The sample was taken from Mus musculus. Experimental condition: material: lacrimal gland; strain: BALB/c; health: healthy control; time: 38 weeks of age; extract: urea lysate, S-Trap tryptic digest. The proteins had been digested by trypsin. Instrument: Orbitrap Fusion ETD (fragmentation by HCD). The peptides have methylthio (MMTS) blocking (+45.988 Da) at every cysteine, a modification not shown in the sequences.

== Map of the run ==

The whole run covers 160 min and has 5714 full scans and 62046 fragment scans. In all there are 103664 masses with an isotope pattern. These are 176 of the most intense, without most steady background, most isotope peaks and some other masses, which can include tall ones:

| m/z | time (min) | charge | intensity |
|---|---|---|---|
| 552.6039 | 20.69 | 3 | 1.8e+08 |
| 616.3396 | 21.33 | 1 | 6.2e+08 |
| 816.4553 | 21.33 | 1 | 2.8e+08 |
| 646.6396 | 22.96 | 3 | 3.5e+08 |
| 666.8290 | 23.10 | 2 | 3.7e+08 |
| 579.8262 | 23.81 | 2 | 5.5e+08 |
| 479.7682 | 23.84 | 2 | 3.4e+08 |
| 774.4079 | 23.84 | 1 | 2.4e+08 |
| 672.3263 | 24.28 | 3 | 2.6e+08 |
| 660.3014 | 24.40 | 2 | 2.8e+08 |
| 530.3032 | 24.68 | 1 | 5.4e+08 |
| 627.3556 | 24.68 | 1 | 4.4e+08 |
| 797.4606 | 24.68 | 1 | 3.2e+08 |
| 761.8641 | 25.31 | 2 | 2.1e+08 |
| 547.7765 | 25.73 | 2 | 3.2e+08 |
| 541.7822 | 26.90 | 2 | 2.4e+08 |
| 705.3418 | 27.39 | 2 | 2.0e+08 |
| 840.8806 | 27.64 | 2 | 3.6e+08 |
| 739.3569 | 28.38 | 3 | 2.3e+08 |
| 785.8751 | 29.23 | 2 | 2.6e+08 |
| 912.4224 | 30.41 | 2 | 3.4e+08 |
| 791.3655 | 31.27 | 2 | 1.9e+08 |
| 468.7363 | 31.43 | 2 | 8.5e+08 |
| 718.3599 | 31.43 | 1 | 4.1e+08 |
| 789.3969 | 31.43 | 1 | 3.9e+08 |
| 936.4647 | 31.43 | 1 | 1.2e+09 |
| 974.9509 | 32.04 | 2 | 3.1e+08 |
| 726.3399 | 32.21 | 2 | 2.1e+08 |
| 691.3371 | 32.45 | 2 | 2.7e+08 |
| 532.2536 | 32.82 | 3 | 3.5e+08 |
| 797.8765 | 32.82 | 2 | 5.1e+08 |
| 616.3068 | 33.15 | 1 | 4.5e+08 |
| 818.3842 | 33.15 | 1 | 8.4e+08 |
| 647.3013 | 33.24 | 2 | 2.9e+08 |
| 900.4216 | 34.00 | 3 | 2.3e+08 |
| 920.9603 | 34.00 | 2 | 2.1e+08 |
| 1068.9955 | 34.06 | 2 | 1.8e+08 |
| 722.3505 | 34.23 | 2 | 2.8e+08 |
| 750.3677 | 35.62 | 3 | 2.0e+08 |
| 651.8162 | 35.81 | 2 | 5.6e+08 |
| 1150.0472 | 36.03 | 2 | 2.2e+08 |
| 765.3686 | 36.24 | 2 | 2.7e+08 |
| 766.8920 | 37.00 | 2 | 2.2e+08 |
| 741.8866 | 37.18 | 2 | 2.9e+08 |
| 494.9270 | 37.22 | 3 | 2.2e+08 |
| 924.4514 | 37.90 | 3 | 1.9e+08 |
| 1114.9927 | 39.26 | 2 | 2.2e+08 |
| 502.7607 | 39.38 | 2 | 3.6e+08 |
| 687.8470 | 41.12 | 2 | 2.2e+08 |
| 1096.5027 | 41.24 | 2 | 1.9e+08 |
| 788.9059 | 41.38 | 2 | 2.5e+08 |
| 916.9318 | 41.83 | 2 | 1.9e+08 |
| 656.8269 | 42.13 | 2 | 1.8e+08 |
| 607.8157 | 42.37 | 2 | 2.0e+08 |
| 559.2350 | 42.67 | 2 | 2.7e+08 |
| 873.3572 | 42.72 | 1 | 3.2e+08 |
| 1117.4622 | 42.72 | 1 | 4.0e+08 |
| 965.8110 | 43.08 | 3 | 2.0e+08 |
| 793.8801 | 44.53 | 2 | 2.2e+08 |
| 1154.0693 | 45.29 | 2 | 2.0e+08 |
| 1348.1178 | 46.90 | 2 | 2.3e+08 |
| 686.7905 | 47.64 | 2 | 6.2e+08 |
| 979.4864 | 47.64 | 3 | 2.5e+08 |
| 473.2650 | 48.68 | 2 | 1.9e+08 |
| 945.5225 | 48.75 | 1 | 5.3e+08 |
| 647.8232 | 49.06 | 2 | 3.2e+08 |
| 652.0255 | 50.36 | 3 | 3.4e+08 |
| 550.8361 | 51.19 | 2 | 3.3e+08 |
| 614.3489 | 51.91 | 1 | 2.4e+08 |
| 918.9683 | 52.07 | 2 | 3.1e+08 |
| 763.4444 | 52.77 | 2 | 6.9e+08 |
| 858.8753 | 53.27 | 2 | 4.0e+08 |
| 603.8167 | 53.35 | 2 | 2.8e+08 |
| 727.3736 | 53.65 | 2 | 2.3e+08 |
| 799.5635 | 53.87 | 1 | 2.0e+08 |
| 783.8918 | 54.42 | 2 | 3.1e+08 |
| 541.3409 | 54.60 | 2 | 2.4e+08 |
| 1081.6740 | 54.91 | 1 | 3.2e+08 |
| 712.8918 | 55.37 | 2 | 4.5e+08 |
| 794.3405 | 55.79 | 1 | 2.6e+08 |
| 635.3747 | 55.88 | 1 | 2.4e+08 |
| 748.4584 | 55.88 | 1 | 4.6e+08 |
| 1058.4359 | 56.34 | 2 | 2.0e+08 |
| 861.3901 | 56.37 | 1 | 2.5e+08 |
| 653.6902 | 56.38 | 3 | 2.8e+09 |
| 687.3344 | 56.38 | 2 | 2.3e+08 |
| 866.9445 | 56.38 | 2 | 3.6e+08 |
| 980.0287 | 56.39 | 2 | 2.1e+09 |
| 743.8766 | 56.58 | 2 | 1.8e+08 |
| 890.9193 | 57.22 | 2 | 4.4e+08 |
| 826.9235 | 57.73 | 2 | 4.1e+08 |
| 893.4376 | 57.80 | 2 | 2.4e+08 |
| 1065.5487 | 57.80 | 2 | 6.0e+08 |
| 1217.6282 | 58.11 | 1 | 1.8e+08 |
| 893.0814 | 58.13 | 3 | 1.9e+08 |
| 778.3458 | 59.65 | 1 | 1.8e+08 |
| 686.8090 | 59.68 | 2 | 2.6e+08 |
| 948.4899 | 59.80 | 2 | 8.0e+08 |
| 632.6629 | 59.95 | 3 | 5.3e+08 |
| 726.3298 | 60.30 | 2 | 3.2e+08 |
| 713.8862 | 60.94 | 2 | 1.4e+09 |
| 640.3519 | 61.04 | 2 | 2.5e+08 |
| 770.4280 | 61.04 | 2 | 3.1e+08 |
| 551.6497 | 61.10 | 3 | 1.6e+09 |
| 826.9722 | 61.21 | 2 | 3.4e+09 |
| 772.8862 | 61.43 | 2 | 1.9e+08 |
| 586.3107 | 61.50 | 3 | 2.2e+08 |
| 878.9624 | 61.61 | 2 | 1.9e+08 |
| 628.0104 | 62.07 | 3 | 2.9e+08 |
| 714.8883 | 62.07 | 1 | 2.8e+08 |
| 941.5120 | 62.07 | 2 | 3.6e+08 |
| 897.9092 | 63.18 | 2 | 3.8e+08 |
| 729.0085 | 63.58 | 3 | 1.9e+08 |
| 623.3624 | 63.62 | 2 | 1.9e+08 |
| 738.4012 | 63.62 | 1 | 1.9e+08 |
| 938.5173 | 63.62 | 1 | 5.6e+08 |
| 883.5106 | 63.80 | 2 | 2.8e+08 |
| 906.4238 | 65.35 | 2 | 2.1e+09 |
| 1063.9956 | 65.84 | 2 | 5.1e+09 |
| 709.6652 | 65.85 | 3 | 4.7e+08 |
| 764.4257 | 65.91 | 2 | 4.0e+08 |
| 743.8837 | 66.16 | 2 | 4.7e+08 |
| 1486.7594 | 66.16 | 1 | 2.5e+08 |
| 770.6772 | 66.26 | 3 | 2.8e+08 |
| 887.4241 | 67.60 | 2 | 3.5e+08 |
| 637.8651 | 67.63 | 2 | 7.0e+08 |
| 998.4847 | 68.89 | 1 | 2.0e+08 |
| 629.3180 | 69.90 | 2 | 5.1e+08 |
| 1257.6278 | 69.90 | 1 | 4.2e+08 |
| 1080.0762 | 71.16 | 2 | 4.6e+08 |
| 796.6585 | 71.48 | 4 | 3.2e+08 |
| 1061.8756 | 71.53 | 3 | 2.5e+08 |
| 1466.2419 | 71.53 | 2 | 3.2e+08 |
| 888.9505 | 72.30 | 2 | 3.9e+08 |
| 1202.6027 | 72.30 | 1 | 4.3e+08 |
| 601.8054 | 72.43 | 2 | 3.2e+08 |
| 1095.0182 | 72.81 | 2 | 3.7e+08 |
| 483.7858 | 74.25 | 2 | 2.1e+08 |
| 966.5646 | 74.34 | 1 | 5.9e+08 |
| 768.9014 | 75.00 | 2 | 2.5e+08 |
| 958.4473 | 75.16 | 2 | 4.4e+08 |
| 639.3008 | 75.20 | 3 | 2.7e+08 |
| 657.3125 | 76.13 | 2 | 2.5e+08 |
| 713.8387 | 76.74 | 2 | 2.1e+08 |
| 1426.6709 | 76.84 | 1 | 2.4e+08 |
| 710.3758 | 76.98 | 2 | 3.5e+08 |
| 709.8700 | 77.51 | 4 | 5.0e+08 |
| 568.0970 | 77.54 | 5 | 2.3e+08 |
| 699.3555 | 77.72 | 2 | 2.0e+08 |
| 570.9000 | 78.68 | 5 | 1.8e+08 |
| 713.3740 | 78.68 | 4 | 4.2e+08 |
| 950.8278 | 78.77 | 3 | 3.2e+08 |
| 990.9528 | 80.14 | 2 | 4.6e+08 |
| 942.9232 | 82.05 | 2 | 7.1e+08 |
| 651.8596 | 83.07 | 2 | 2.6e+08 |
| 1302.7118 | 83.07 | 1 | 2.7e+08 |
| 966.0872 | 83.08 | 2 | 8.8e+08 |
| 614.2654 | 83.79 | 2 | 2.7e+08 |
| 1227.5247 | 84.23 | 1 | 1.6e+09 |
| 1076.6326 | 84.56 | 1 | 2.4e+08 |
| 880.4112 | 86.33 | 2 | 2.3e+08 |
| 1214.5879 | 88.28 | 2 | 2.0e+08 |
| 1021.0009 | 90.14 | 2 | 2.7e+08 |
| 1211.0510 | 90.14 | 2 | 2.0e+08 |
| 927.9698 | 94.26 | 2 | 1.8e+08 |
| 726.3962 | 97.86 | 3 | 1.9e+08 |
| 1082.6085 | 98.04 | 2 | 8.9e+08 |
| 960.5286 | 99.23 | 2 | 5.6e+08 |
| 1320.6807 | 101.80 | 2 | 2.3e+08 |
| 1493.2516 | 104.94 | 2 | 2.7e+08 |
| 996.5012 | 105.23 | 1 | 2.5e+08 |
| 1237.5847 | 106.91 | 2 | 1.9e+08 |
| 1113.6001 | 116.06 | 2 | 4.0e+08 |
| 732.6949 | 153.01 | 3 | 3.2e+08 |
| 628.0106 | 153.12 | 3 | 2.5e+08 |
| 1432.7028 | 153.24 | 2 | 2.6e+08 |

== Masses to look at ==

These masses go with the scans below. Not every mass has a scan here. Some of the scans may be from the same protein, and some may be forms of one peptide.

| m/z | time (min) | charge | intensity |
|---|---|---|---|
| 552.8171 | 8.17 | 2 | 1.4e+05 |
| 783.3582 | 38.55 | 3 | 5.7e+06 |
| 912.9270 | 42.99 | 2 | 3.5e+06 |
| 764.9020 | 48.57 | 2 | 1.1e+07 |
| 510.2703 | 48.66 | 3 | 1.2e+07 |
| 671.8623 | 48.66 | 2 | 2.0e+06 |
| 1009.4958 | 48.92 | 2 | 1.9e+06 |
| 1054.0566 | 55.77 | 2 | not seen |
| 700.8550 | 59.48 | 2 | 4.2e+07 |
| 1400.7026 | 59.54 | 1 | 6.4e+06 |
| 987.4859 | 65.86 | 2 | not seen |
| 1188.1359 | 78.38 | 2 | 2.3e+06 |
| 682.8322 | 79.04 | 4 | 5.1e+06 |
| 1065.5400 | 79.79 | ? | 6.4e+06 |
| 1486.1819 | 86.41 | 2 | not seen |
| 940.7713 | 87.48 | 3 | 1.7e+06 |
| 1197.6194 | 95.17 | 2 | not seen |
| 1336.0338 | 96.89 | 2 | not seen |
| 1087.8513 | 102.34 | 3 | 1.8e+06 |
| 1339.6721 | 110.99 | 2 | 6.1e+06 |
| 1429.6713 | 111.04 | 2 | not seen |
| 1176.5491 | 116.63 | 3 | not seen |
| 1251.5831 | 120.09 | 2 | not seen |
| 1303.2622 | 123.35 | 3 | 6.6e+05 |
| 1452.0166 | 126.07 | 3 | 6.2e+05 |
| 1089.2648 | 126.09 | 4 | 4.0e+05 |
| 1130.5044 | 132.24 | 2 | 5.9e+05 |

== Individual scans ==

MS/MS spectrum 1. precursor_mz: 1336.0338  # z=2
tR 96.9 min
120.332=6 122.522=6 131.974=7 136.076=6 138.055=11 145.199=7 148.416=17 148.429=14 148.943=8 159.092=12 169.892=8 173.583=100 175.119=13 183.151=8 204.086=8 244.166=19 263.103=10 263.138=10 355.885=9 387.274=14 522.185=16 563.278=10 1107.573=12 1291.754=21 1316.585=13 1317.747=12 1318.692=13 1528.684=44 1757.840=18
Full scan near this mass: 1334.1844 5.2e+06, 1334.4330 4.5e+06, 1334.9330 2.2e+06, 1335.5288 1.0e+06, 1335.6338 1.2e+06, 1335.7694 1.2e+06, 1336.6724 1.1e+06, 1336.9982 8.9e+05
Leading candidate: DFGWDPCFQPDGYEQTYAEMPK at M+1 [low, 60%]; or something unlisted [low, 40%]
Protein: Inosine triphosphate pyrophosphatase (Itpa, Q9D892), if the peptide is right
Fragment assignments: 1528.684 is y13; 244.166 is y2; 522.185 is PCFQ internal; 1316.585 is y11; 159.092 is immonium W; 263.103 is b2; 136.076 is immonium Y

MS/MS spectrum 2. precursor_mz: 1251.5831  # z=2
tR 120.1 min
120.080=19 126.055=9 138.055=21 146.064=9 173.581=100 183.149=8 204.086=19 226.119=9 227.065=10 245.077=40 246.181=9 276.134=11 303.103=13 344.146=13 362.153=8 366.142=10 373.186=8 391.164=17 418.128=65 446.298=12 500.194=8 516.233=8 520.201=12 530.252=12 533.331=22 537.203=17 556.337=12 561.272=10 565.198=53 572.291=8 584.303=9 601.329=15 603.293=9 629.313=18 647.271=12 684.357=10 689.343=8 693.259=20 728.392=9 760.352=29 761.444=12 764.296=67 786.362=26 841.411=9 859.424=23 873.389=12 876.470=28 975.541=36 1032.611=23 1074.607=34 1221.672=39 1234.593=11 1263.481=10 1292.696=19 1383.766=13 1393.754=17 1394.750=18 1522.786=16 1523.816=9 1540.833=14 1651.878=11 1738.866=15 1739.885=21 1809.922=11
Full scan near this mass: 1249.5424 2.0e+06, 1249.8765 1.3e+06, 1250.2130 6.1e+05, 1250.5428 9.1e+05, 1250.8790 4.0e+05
Leading candidate: (ac)-MEDFQASEETAFVVDEVSSIVK [high, 99%]
Protein: Dynein light chain Tctex-type 1 (Dynlt1, P51807)
Fragment assignments: 764.296 is b6; 418.128 is b3; 565.198 is b4; 245.077 is ED internal; 1221.672 is y11; 975.541 is y9; 1074.607 is y10; 876.470 is y8; 533.331 is y5; 693.259 is b5; 120.080 is immonium F; 1292.696 is y12; 1394.750 is y13 isotope; 391.164 is DFQ internal; 1393.754 is y13; 537.203 is a4; 1522.786 is y14; 1738.866 is y16; 303.103 is b2; 344.146 is VDE internal; 520.201 is EDFQ internal; 761.444 is y7; 446.298 is y4; 1809.922 is y17; 276.134 is FQ internal; 227.065 is ED-H2O internal; 1263.481 is b11-H2O; 146.064 is a1; 246.181 is y2

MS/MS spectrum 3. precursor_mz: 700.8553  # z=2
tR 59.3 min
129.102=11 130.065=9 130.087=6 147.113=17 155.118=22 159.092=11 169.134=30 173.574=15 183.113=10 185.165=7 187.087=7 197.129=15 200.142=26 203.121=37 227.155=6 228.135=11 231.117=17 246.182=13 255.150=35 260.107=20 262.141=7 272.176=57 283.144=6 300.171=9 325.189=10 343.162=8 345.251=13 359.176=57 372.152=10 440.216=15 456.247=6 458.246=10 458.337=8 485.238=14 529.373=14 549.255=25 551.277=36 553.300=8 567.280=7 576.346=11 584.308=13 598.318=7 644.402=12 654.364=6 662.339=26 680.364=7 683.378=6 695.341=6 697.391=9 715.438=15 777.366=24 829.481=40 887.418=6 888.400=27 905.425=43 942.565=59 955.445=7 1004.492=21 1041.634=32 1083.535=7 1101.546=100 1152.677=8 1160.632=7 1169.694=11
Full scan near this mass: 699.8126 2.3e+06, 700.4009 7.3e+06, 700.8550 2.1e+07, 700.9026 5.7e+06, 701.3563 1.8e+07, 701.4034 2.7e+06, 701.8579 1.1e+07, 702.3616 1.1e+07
Leading candidate: WLPVQDLGTEDK [high, 99%]
Protein: Signal peptidase complex subunit 1 (Spcs1, Q9D958)
Fragment assignments: 1101.546 is y10; 272.176 is a2; 905.425 is y8; 551.277 is y10++; 888.400 is y8-NH3; 662.339 is y6; 549.255 is y5; 777.366 is y7; 1004.492 is y9; 147.113 is y1; 440.216 is PVQD internal; 159.092 is immonium W; 129.102 is y1-H2O; 325.189 is PVQ internal; 300.171 is b2; 553.300 is PVQDL internal; 343.162 is VQD internal; 262.141 is y2; 1083.535 is y10-H2O; 456.247 is VQDL internal; 887.418 is y8-H2O; 130.087 is y1-NH3
Looks chimeric with: VMQVLNADAIVVK (2+), giving 231.117 is b2; 246.182 is y2; 345.251 is y3; 359.176 is b3; 458.246 is b4; 458.337 is y4; 529.373 is y5; 644.402 is y6; 715.438 is y7; 829.481 is y8; 942.565 is y9; 1041.634 is y10; 1169.694 is y11

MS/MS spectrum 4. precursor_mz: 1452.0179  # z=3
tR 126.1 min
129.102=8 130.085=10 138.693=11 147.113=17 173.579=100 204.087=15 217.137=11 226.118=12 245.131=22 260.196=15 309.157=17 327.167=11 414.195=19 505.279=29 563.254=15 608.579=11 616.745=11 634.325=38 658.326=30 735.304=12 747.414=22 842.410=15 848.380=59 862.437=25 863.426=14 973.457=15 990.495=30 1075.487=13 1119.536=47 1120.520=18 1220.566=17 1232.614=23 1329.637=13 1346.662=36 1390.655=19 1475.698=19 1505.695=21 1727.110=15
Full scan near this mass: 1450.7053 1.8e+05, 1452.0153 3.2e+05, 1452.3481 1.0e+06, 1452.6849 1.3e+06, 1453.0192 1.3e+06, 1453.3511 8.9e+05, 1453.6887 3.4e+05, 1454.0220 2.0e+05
Leading candidate: MLIGQDPSSYQGLDPAGTVQAAESFSDLENLEQDIENMLK [fairly high, 90%]
Protein: Utrophin (Utrn, E9Q6R7)
Fragment assignments: 1119.536 is y9; 634.325 is y5; 1346.662 is y11; 658.326 is b6; 990.495 is y8; 505.279 is y4; 862.437 is y7; 1232.614 is y10; 245.131 is b2; 747.414 is y6; 1505.695 is b14; 1475.698 is y12; 1390.655 is b13; 309.157 is y5-NH3++; 1220.566 is b11; 147.113 is y1; 973.457 is y8-NH3; 842.410 is b8; 260.196 is y2; 1075.487 is b10-NH3; 1329.637 is y11-NH3; 226.118 is PAG internal; 327.167 is PAGT internal; 217.137 is a2; 130.085 is y1-NH3; 129.102 is y1-H2O

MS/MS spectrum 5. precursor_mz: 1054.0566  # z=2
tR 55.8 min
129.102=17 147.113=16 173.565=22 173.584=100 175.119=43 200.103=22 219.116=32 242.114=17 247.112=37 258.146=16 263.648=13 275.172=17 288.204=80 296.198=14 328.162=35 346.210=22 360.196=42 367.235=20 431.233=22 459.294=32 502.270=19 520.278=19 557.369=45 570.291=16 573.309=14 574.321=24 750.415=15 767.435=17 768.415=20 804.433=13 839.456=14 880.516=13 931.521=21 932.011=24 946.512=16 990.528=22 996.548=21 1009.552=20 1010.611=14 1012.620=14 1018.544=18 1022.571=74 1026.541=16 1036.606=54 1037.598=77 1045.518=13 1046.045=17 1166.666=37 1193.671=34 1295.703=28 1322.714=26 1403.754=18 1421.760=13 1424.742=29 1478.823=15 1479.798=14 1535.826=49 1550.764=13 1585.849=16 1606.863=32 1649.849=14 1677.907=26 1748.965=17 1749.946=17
Leading candidate: AQQLELEEGLSSHQPSLIK [high, 99%]
Protein: Utrophin (Utrn, E9Q6R7)
Fragment assignments: 557.369 is y5; 1166.666 is y11; 328.162 is b3; 1424.742 is y13; 1295.703 is y12; 200.103 is b2; 996.548 is y9; 1018.544 is y18++; 129.102 is y1-H2O; 147.113 is y1; 570.291 is b5; 1649.849 is y15-NH3; 1550.764 is b14
Looks chimeric with: M(ox)VLAAAGGVEHQQLLDLAQK (2+), giving 247.112 is b2; 275.172 is y2; 346.210 is y3; 360.196 is b3; 431.233 is b4; 459.294 is y4; 502.270 is b5; 573.309 is b6; 574.321 is y5; 1193.671 is y10; 1322.714 is y11; 1535.826 is y14; 1606.863 is y15; 1677.907 is y16

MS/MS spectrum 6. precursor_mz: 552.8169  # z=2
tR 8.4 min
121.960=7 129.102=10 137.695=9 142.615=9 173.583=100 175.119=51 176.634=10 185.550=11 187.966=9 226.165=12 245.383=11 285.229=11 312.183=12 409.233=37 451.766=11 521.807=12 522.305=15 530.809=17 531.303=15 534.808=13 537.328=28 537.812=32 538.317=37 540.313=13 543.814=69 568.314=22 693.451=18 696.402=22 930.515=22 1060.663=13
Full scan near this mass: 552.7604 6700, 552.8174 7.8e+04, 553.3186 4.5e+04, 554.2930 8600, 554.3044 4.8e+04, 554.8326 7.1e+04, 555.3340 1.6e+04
Leading candidate: RIIESPPHR [low, 45%]; or something unlisted [low, 55%]
Protein: Calsyntenin-3 (Clstn3, Q99JH7), if the peptide is right
Fragment assignments: 543.814 is p-H2O++; 175.119 is y1; 409.233 is y3; 696.402 is b6; 930.515 is b8

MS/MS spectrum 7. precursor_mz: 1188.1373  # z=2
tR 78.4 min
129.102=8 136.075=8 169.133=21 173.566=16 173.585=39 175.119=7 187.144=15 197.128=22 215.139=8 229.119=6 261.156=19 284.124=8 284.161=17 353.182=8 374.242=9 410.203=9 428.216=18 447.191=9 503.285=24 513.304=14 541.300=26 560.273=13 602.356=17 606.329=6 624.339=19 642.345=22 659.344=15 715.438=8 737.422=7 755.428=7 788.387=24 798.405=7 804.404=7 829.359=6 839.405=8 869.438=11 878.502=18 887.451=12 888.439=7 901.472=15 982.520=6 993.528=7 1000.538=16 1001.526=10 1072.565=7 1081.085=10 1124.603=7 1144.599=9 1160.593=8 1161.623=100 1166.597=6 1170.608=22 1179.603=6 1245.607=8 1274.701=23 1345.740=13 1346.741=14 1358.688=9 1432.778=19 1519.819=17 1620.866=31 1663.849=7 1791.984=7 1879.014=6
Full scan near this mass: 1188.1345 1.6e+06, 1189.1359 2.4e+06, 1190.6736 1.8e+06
Leading candidate: TIPVSSGITSSALPADYLVEINK [high, 99%]
Protein: Utrophin (Utrn, E9Q6R7)
Fragment assignments: 1161.623 is y10; 1620.866 is y15; 541.300 is PVSSGI internal; 503.285 is y4; 1274.701 is y11; 642.345 is b7; 197.128 is b2-H2O; 261.156 is y2; 624.339 is b7-H2O; 1432.778 is y13; 428.216 is PVSSG internal; 878.502 is y7; 1519.819 is y14; 602.356 is y5; 284.161 is PVS internal; 187.144 is a2; 659.344 is PADYLV internal; 1346.741 is y12 isotope; 1345.740 is y12; 560.273 is PADYL internal; 1081.085 is y21++; 1144.599 is y10-NH3; 447.191 is PADY internal; 374.242 is y3; 284.124 is PAD internal; 715.438 is y6; 215.139 is b2; 136.075 is immonium Y; 129.102 is y1-H2O; 755.428 is b8; 993.528 is y8; 1072.565 is y21-NH3++; 737.422 is b8-H2O; 229.119 is VE internal

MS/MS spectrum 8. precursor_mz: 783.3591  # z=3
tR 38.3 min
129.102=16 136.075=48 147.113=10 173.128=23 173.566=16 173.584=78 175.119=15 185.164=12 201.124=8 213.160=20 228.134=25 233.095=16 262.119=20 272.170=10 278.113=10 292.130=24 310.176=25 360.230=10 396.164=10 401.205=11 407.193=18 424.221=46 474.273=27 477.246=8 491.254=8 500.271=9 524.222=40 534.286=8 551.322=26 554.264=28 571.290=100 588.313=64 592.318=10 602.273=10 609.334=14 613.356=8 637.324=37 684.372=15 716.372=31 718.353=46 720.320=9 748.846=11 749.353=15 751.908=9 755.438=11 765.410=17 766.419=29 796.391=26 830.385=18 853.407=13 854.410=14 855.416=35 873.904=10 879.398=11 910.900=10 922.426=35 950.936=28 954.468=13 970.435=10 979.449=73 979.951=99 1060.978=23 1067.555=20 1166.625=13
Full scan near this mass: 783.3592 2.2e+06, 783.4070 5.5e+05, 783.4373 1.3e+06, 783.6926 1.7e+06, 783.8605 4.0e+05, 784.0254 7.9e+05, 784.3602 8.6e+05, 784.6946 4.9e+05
Leading candidate: IYFFFMEREEGSSSFTQSR [very low, 25%]; or VVFCM(ox)DRALEFAPACHRFK [very low, 10%]; or something unlisted [medium, 65%]
Another sequence also explains some of the peaks.
Protein: Semaphorin-4G (Sema4g, Q9WUH7), if the peptide is right
Fragment assignments for the first candidate: 571.290 is b4; 136.075 is immonium Y; 424.221 is b3; 718.353 is b5; 175.119 is y1; 491.254 is y4

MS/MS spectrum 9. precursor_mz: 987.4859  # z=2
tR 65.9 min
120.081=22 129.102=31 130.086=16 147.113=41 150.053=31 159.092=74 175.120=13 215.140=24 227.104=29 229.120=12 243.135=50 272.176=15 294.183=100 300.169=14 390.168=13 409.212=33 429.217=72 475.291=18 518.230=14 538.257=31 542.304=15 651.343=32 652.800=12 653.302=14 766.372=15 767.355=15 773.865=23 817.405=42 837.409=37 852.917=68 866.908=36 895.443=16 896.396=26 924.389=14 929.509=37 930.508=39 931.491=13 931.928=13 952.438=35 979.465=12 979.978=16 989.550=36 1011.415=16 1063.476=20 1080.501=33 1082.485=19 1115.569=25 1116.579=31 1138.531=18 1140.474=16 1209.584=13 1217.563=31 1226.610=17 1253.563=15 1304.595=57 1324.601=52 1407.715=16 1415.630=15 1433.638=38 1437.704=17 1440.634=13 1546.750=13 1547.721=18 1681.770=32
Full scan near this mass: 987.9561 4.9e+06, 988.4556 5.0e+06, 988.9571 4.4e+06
Leading candidate: IDLPEYQGEPDEISIQK [fairly high, 90%]
Protein: Inosine triphosphate pyrophosphatase (Itpa, Q9D892)
Fragment assignments: 147.113 is y1; 930.508 is y8 isotope; 929.509 is y8; 129.102 is y1-H2O; 1116.579 is y10 isotope; 1115.569 is y10; 475.291 is y4; 1226.610 is y11-NH3; 130.086 is y1-NH3; 229.120 is b2
Looks chimeric with: IEWLESHQDADIEDFK (2+), giving 243.135 is b2; 294.183 is y2; 409.212 is y3; 429.217 is b3; 538.257 is y4; 542.304 is b4; 651.343 is y5; 766.372 is y6; 837.409 is y7; 895.443 is b7; 952.438 is y8; 1138.531 is b9

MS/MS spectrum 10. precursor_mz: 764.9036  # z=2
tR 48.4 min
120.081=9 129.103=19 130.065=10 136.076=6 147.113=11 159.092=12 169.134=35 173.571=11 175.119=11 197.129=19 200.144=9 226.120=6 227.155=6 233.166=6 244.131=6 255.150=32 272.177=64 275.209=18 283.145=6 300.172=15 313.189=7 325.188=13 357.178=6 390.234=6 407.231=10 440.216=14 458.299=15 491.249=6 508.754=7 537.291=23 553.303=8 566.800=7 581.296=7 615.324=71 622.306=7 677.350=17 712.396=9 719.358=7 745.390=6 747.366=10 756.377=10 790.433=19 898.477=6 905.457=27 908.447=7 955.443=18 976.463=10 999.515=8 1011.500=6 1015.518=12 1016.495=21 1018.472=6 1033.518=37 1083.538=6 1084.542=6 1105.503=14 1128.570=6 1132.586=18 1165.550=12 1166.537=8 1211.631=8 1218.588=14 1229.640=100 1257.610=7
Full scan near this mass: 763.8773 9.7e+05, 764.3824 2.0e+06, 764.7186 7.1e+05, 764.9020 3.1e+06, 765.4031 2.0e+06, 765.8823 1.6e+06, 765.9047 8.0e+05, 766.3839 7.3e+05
Compared with scan 3, the neutral mass is about 128.10 Da heavier. The peaks in common include that scan's b2 and y1. Moved by the same mass: scan 3's y2 to 390.234 (y3 here), y5 to 677.350 (y6 here), y6 to 790.433 (y7 here), y7 to 905.457 (y8 here), y8 to 1033.518 (y9 here).
Leading candidate: WLPVQDLGTEDKK [high, 99%]
Protein: Signal peptidase complex subunit 1 (Spcs1, Q9D958)
Fragment assignments: 1229.640 is y11; 615.324 is y11++; 272.177 is a2; 1033.518 is y9; 169.134 is PV-CO internal; 905.457 is y8; 1016.495 is y9-NH3; 790.433 is y7; 197.129 is PV internal; 129.103 is y1-H2O; 275.209 is y2; 1132.586 is y10; 677.350 is y6; 300.172 is b2; 440.216 is PVQD internal; 325.188 is PVQ internal; 159.092 is immonium W; 147.113 is y1; 1211.631 is y11-H2O; 553.303 is PVQDL internal; 508.754 is y9-NH3++; 566.800 is y10++; 357.178 is QDL internal; 390.234 is y3; 244.131 is DK internal
Looks chimeric with: IAQLEEQLDNETK (2+), giving 313.189 is b3; 491.249 is y4; 719.358 is y6; 976.463 is y8; 1105.503 is y9; 1218.588 is y10

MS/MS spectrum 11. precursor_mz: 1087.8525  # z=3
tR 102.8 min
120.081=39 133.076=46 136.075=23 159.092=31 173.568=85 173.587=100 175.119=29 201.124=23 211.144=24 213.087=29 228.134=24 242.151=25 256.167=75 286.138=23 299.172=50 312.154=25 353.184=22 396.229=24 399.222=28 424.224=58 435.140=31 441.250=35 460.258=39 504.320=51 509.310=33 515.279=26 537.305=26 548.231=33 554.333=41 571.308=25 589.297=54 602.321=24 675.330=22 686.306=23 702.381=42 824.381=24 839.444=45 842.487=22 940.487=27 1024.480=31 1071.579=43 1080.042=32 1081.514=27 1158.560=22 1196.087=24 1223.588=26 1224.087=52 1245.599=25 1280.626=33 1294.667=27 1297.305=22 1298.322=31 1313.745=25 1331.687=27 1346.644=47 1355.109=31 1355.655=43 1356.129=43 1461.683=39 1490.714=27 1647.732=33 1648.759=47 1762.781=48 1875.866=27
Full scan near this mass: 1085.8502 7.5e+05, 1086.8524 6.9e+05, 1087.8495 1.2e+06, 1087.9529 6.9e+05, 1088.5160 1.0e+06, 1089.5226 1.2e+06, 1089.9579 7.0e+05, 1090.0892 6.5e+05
Leading candidate: AAIANLCIGDLITAIDGEDTSSMTHLEAQNK [high, 99%]
Protein: PDZ and LIM domain protein 1 (Pdlim1, O70400)
Fragment assignments: 256.167 is b3; 424.224 is b5-NH3; 589.297 is y5; 1224.087 is y23++ isotope; 299.172 is IAN internal; 1762.781 is y16; 1346.644 is y12; 839.444 is y7; 702.381 is y6; 554.333 is b6; 1461.683 is y13; 460.258 is y4; 441.250 is b5; 1647.732 is y15; 435.140 is CIGD internal; 1024.480 is y19++; 1875.866 is y17; 940.487 is y8; 537.305 is b6-NH3; 1223.588 is y23++; 1245.599 is y11; 824.381 is y15++; 686.306 is b7-NH3; 1158.560 is y10

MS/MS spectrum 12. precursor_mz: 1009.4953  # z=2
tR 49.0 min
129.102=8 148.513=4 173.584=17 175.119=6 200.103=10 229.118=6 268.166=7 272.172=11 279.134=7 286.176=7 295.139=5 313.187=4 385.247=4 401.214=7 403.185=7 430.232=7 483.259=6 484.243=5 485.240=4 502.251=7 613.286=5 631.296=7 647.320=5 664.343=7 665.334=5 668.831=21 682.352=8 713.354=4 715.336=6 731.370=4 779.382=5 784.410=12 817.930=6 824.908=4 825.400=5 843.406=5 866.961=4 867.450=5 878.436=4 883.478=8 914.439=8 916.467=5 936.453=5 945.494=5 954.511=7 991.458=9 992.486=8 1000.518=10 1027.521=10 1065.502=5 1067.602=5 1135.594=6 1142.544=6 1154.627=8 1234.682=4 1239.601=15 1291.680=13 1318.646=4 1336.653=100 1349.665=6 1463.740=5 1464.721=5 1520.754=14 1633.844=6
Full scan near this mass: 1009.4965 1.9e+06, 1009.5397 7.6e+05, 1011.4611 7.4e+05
Leading candidate: AQLGPSQPPDLAQAQDEPR [high, 99%]
Protein: Transcriptional activator protein Pur-alpha (Pura, P42669)
Fragment assignments: 1336.653 is y12; 668.831 is y12++; 1239.601 is y11; 272.172 is y2; 1027.521 is y9; 200.103 is b2; 682.352 is b7; 914.439 is y8; 268.166 is LGP internal; 401.214 is y3; 664.343 is b7-H2O; 715.336 is y6; 1142.544 is y10; 175.119 is y1; 229.118 is DL internal; 825.400 is y7-H2O; 665.334 is b7-NH3; 1464.721 is y13; 843.406 is y7; 824.908 is y15++; 313.187 is b3; 1318.646 is y12-H2O

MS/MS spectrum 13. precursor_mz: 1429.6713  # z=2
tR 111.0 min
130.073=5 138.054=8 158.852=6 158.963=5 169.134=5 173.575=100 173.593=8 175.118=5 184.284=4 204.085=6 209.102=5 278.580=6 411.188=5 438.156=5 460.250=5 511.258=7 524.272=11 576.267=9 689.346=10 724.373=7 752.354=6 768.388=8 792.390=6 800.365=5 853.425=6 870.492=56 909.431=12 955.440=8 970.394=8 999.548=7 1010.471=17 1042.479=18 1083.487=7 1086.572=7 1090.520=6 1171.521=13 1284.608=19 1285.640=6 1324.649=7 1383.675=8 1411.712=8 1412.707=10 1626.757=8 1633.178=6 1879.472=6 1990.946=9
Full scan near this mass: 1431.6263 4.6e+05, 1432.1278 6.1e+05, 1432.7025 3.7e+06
Leading candidate: VPSGGQELTSEFNEVLESYQLLCNR [fairly high, 90%]
Protein: Utrophin (Utrn, E9Q6R7)
Fragment assignments: 1284.608 is y10; 1042.479 is y8; 1171.521 is y9; 1383.675 is y11; 1626.757 is y13; 768.388 is b8; 955.440 is y7; 792.390 is y6; 175.118 is y1; 169.134 is a2; 438.156 is y3

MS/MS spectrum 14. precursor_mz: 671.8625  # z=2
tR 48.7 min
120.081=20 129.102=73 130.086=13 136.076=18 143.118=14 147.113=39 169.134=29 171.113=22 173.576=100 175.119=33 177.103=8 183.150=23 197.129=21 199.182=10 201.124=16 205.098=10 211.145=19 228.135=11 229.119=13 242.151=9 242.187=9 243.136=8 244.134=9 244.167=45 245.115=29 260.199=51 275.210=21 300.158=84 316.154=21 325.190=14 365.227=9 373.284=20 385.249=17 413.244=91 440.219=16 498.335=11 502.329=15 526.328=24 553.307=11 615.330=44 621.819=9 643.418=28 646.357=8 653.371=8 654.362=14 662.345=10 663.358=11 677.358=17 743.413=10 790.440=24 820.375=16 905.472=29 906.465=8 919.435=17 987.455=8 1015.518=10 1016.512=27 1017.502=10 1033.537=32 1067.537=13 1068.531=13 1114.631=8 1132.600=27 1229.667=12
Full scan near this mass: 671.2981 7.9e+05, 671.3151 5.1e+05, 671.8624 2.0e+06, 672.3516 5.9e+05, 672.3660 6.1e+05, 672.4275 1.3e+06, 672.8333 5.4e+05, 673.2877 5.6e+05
Relative to scan 10, the neutral mass is about 186.08 Da lighter. Recurring here: scan 10's y1, y2, y6, y7, y8, y9, y10 and y11++.
Leading candidate: LPVQDLGTEDKK [high, 99%]
Protein: Signal peptidase complex subunit 1 (Spcs1, Q9D958)
Fragment assignments: 129.102 is y1-H2O; 615.330 is y11++; 147.113 is y1; 1033.537 is y9; 905.472 is y8; 1016.512 is y9-NH3; 1132.600 is y10; 790.440 is y7; 183.150 is a2; 275.210 is y2; 211.145 is b2; 677.358 is y6; 440.219 is PVQD internal; 325.190 is PVQ internal; 1068.531 is b10; 130.086 is y1-NH3; 1229.667 is y11; 553.307 is b5; 663.358 is p-NH3++; 1015.518 is y9-H2O

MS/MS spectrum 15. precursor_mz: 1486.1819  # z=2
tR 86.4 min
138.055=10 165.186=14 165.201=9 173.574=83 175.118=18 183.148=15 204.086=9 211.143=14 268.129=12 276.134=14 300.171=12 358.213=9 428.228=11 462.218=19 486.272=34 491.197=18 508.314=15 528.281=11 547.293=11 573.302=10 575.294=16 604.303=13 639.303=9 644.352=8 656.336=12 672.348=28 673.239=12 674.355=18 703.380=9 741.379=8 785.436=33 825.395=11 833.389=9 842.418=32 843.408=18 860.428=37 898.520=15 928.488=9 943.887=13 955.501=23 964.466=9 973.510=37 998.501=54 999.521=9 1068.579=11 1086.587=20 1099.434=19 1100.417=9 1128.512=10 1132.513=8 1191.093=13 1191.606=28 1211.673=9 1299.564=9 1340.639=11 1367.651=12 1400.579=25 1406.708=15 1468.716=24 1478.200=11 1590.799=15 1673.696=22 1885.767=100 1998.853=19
Leading candidate: TSPIFQWLIPDSADTTVTSTHCAYDR [fairly high, 90%]
Protein: Deoxyribonuclease-1 (Dnase1, P49183)
Fragment assignments: 1885.767 is y17; 860.428 is b7; 973.510 is b8; 486.272 is PIFQ internal; 785.436 is PIFQWL internal; 842.418 is b7-H2O; 672.348 is PIFQW internal; 1400.579 is y12; 955.501 is b8-H2O; 1673.696 is y15; 1086.587 is b9; 1099.434 is y9; 1998.853 is y18; 175.118 is y1; 843.408 is b7-NH3; 674.355 is b6; 575.294 is IFQW internal; 673.239 is y5; 656.336 is b6-H2O; 268.129 is b3-H2O; 428.228 is QWL internal; 528.281 is b5-H2O; 1068.579 is b9-H2O; 1299.564 is y11; 358.213 is PIF internal

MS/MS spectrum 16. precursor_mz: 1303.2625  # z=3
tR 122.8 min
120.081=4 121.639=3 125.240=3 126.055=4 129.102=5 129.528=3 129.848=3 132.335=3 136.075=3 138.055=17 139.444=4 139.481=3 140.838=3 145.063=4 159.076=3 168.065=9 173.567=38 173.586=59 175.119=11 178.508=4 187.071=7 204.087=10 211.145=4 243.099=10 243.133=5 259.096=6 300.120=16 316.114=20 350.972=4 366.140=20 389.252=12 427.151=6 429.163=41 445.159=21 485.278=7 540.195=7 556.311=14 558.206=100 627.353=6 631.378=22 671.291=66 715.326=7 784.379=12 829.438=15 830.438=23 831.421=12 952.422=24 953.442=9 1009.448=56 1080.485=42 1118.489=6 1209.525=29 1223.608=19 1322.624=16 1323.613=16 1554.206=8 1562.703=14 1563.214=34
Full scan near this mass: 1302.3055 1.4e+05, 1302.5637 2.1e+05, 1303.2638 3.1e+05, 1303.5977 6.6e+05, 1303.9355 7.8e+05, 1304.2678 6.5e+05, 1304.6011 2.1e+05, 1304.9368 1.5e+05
Leading candidate: (ac)-AEGEELLPLSTSGGDSWEKDLEEALEAGGCDLETLR [fairly high, 90%]
Protein: TBC1 domain family member 23 (Tbc1d23, Q8K0F1)
Fragment assignments: 558.206 is b5; 671.291 is b6; 1009.448 is y9; 1080.485 is y10; 429.163 is b4; 1563.214 is y29++ isotope; 1209.525 is y11; 952.422 is y8; 631.378 is y5; 445.159 is EGEE internal; 316.114 is EGE internal; 300.120 is b3; 1322.624 is y12; 1562.703 is y29++; 784.379 is b7; 389.252 is y3; 175.119 is y1; 243.099 is b2; 1554.206 is y29-NH3++; 187.071 is EG internal; 540.195 is b5-H2O; 259.096 is EE internal; 243.133 is EL internal; 211.145 is LP internal; 145.063 is SG internal; 159.076 is EG-CO internal

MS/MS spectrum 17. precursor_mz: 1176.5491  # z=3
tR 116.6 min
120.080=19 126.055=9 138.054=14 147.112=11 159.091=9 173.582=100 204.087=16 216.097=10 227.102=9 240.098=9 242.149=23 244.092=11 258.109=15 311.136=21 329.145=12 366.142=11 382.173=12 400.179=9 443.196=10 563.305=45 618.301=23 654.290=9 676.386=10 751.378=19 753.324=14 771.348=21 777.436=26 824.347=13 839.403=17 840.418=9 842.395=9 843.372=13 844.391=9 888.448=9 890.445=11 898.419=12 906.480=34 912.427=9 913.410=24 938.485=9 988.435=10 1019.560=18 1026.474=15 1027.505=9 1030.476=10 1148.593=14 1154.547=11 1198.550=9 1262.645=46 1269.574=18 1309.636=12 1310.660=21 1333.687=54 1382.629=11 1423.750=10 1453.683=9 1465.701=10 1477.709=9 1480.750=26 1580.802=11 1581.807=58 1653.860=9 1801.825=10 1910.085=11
Leading candidate: EQAAQGDAAALQSQLDQCATFANEIETIESSLK at M+1 [high, 98%]
Protein: Utrophin (Utrn, E9Q6R7)
Fragment assignments: 1581.807 is y14; 1333.687 is y12; 1262.645 is y11; 563.305 is y5; 906.480 is y8; 777.436 is y7; 1480.750 is y13; 913.410 is b10; 242.149 is LQ internal; 311.136 is b3-H2O; 120.080 is immonium F; 1019.560 is y9; 1026.474 is b11; 258.109 is b2; 1148.593 is y10; 753.324 is b8-H2O; 824.347 is b9-H2O; 382.173 is b4-H2O; 329.145 is b3; 244.092 is DQ internal; 147.112 is y1; 1154.547 is b12; 1801.825 is y16; 216.097 is QS internal; 1465.701 is b15-NH3; 676.386 is y6; 240.098 is b2-H2O; 400.179 is b4

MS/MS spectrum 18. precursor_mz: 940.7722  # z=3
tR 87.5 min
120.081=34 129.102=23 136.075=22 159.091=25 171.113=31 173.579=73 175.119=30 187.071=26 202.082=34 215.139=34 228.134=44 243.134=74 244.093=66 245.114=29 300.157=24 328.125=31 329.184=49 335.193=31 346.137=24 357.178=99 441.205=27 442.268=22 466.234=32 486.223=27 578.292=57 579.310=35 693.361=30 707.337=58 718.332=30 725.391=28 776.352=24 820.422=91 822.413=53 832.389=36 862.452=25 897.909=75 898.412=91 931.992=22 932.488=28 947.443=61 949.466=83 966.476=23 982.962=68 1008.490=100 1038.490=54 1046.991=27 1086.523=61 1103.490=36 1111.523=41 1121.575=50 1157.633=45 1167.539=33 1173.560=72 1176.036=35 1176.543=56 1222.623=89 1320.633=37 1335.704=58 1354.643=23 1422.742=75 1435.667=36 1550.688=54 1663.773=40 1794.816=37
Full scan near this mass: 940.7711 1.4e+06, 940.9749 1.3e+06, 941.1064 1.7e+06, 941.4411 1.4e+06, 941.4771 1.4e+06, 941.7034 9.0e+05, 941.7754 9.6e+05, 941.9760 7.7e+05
Leading candidate: IGGELEEQAVMLDDFSHELESTQSR [high, 99%]
Protein: Syntaxin-6 (Stx6, Q9JKK1)
Fragment assignments: 357.178 is b4; 820.422 is y7; 898.412 is y15++ isotope; 949.466 is y8; 897.909 is y15++; 243.134 is EL internal; 1173.560 is y10; 982.962 is y17++; 244.093 is GGE internal; 947.443 is y16++; 1086.523 is y9; 707.337 is y6; 578.292 is y5; 1176.543 is y20++ isotope; 1038.490 is y18-NH3++; 1550.688 is y13; 329.184 is a4; 228.134 is b3; 1111.523 is y19++; 1663.773 is y14; 1794.816 is y15; 1320.633 is y11; 1435.667 is y12; 832.389 is y14++; 1176.036 is y20++; 120.081 is immonium F; 215.139 is EL-CO internal; 1167.539 is y20-NH3++; 466.234 is y8-H2O++; 171.113 is b2; 718.332 is y12++; 175.119 is y1; 1046.991 is y18++; 187.071 is GE internal; 300.157 is GEL internal

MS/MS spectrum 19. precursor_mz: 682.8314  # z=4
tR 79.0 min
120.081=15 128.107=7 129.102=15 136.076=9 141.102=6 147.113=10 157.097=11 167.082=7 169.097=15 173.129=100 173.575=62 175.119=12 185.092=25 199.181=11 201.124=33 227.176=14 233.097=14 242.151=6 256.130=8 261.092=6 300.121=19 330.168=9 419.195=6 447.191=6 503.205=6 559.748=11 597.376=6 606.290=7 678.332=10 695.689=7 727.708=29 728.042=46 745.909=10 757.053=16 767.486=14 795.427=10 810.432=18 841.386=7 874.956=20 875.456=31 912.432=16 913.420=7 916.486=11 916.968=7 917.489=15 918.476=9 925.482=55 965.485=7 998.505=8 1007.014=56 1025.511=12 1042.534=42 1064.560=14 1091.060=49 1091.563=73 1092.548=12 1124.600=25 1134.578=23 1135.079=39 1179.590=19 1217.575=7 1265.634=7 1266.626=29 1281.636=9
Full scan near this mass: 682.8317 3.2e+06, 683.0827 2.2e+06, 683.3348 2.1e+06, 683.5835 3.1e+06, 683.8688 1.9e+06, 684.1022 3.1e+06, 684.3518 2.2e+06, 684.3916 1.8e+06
Leading candidate: TVEMSPAYTEEELKRFEEELAAR [high, 99%]
Protein: Nucleobindin-1 (Nucb1, Q02819)
Fragment assignments: 173.129 is a2; 1091.563 is y18++ isotope; 1007.014 is y16++; 925.482 is y15++; 1091.060 is y18++; 728.042 is y18+++ isotope; 1042.534 is y17++; 1135.079 is y19++ isotope; 201.124 is b2; 875.456 is y14++ isotope; 727.708 is y18+++; 1134.578 is y19++; 874.956 is y14++; 810.432 is y13++; 120.081 is immonium F; 233.097 is EM-CO internal; 175.119 is y1; 916.486 is y15-H2O++; 745.909 is y12++; 678.332 is p-H2O++++; 330.168 is b3; 136.076 is immonium Y; 998.505 is y16-NH3++; 256.130 is SPA internal; 916.968 is y15-NH3++; 261.092 is EM internal; 419.195 is SPAY internal

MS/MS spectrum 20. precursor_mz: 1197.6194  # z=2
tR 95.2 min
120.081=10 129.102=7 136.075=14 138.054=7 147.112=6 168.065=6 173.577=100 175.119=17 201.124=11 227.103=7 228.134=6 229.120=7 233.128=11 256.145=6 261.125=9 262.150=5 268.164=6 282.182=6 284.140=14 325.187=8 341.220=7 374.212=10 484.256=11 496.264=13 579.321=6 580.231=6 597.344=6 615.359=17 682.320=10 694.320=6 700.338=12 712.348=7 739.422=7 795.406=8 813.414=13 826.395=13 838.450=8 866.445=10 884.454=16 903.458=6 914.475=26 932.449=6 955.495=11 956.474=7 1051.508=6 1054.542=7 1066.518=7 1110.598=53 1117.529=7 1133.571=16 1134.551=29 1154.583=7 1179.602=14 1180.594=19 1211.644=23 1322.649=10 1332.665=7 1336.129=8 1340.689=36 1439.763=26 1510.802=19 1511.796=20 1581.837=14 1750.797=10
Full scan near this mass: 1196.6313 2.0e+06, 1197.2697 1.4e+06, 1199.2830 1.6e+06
Leading candidate: TDPWSLLAAVETPVPSDLQAQR [high, 99%]
Protein: Superkiller complex protein 2 (Skic2, Q6NZR5)
Fragment assignments: 1110.598 is y10; 1340.689 is y12; 914.475 is y8; 1439.763 is y13; 1211.644 is y11; 1511.796 is y14 isotope; 1510.802 is y14; 615.359 is y5; 175.119 is y1; 884.454 is b8; 284.140 is PW internal; 1581.837 is y15; 813.414 is b7; 700.338 is b6; 955.495 is b9; 201.124 is SL internal; 484.256 is PWSL internal; 682.320 is b6-H2O; 374.212 is y3; 866.445 is b8-H2O; 795.406 is b7-H2O; 1054.542 is b10; 229.120 is VE internal; 256.145 is PW-CO internal; 597.344 is PWSLL internal

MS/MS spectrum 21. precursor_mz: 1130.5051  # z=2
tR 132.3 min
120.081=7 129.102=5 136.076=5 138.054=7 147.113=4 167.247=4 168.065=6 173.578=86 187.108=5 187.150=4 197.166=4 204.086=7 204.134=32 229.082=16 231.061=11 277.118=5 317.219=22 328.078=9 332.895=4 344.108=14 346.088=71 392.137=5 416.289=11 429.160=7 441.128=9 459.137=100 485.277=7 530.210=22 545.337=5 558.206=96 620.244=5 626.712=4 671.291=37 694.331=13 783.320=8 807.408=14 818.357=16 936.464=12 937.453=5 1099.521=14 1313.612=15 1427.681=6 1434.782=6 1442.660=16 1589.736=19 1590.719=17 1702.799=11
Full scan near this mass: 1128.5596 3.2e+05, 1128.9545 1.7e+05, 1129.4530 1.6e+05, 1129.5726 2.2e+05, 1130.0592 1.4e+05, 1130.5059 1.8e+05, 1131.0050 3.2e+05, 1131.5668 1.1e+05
Leading candidate: (ac)-ADDDVLFEDVYELCEVIGK [high, 99%]
Protein: Peripheral plasma membrane protein CASK (Cask, O70589)
Fragment assignments: 459.137 is b4; 558.206 is b5; 346.088 is DDD internal; 671.291 is b6; 204.134 is y2; 530.210 is a5; 317.219 is y3; 1589.736 is y13; 1442.660 is y12; 818.357 is b7; 229.082 is b2; 1313.612 is y11; 807.408 is y7; 1099.521 is y9; 344.108 is b3; 694.331 is y6; 936.464 is y8; 416.289 is y4; 1702.799 is y14; 231.061 is DD internal; 441.128 is b4-H2O; 120.081 is immonium F; 187.108 is y2-NH3; 277.118 is FE internal; 545.337 is y5; 129.102 is y1-H2O; 136.076 is immonium Y; 147.113 is y1

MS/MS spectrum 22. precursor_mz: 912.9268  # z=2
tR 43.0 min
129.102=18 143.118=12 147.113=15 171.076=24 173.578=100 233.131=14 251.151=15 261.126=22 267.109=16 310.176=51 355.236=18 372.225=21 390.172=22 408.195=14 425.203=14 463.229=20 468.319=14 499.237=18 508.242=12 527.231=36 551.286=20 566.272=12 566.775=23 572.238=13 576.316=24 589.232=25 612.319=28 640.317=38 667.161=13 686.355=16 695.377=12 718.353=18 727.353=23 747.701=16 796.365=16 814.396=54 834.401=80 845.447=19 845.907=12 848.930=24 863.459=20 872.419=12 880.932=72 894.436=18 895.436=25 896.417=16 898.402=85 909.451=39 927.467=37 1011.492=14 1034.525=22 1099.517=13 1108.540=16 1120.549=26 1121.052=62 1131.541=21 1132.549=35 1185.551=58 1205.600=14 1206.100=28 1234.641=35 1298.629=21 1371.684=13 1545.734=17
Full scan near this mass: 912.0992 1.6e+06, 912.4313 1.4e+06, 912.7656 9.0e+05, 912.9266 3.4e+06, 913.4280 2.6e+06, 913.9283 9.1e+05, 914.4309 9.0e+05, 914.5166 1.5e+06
Leading candidate: M(ox)LEHLSSLPTQM(ox)DYK [high, 99%]
Protein: Signal peptidase complex subunit 1 (Spcs1, Q9D958)
Fragment assignments: 898.402 is y7; 834.401 is y7-CH4SO; 880.932 is p-CH4SO++; 1185.551 is y10; 814.396 is b7; 310.176 is y2; 909.451 is b8-H2O; 640.317 is b5; 927.467 is b8; 527.231 is b4; 1234.641 is y11-CH4SO; 612.319 is a5; 589.232 is PTQM(ox)D internal; 576.316 is b5-CH4SO; 727.353 is b6; 261.126 is b2; 1034.525 is y9-CH4SO; 390.172 is b3; 1298.629 is y11; 463.229 is b4-CH4SO; 718.353 is y12++; 129.102 is y1-H2O; 499.237 is a4; 796.365 is b7-H2O; 686.355 is y12-CH4SO++; 147.113 is y1; 425.203 is y3; 233.131 is a2; 1011.492 is y8; 572.238 is y4; 508.242 is y4-CH4SO

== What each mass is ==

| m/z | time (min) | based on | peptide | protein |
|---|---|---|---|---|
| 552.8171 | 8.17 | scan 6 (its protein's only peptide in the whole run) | RIIESPPHR (only a guess) | Clstn3, if the peptide is right (rests on one peptide) |
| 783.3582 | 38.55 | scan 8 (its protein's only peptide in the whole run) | IYFFFMEREEGSSSFTQSR (only a guess) | Sema4g, if the peptide is right (rests on one peptide) |
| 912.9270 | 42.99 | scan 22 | M(ox)LEHLSSLPTQM(ox)DYK | Spcs1 |
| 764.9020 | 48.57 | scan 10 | WLPVQDLGTEDKK | Spcs1 |
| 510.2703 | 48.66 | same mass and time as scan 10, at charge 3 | WLPVQDLGTEDKK | Spcs1 |
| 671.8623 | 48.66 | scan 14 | LPVQDLGTEDKK | Spcs1 |
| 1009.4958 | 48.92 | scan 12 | AQLGPSQPPDLAQAQDEPR | Pura |
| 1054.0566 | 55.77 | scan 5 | AQQLELEEGLSSHQPSLIK | Utrn |
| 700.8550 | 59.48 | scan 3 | WLPVQDLGTEDK | Spcs1 |
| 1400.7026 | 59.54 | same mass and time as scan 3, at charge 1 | WLPVQDLGTEDK | Spcs1 |
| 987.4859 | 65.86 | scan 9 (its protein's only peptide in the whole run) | IDLPEYQGEPDEISIQK | Itpa (rests on one peptide) |
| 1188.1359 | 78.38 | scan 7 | TIPVSSGITSSALPADYLVEINK | Utrn |
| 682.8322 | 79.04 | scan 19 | TVEMSPAYTEEELKRFEEELAAR | Nucb1 |
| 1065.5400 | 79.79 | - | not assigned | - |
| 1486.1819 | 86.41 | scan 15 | TSPIFQWLIPDSADTTVTSTHCAYDR | Dnase1 |
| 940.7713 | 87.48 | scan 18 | IGGELEEQAVMLDDFSHELESTQSR | Stx6 |
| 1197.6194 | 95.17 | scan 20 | TDPWSLLAAVETPVPSDLQAQR | Skic2 |
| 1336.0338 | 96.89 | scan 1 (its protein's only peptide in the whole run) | DFGWDPCFQPDGYEQTYAEMPK at M+1 (uncertain) | Itpa, if the peptide is right (rests on one peptide) |
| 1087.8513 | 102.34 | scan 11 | AAIANLCIGDLITAIDGEDTSSMTHLEAQNK | Pdlim1 |
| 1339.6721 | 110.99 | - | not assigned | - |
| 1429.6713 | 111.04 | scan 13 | VPSGGQELTSEFNEVLESYQLLCNR | Utrn |
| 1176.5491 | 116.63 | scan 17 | EQAAQGDAAALQSQLDQCATFANEIETIESSLK at M+1 | Utrn |
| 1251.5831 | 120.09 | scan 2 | (ac)-MEDFQASEETAFVVDEVSSIVK | Dynlt1 |
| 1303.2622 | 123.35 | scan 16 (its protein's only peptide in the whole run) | (ac)-AEGEELLPLSTSGGDSWEKDLEEALEAGGCDLETLR | Tbc1d23 (rests on one peptide) |
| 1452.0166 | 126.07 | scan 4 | MLIGQDPSSYQGLDPAGTVQAAESFSDLENLEQDIENMLK | Utrn |
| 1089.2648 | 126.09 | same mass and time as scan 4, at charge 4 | MLIGQDPSSYQGLDPAGTVQAAESFSDLENLEQDIENMLK | Utrn |
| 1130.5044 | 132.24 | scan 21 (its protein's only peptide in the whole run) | (ac)-ADDDVLFEDVYELCEVIGK | Cask (rests on one peptide) |

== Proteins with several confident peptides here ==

- Scans 3, 10, 14 and 22: 4 peptides of Signal peptidase complex subunit 1 (Spcs1, Q9D958). These scans cover residues 60-74 and 136-148 of its 161 residues.
- Scans 4, 5, 7, 13 and 17: 5 peptides of Utrophin (Utrn, E9Q6R7). These scans cover residues 1042-1074, 1196-1220, 1749-1788, 1856-1878 and 2016-2034 of its 3430 residues.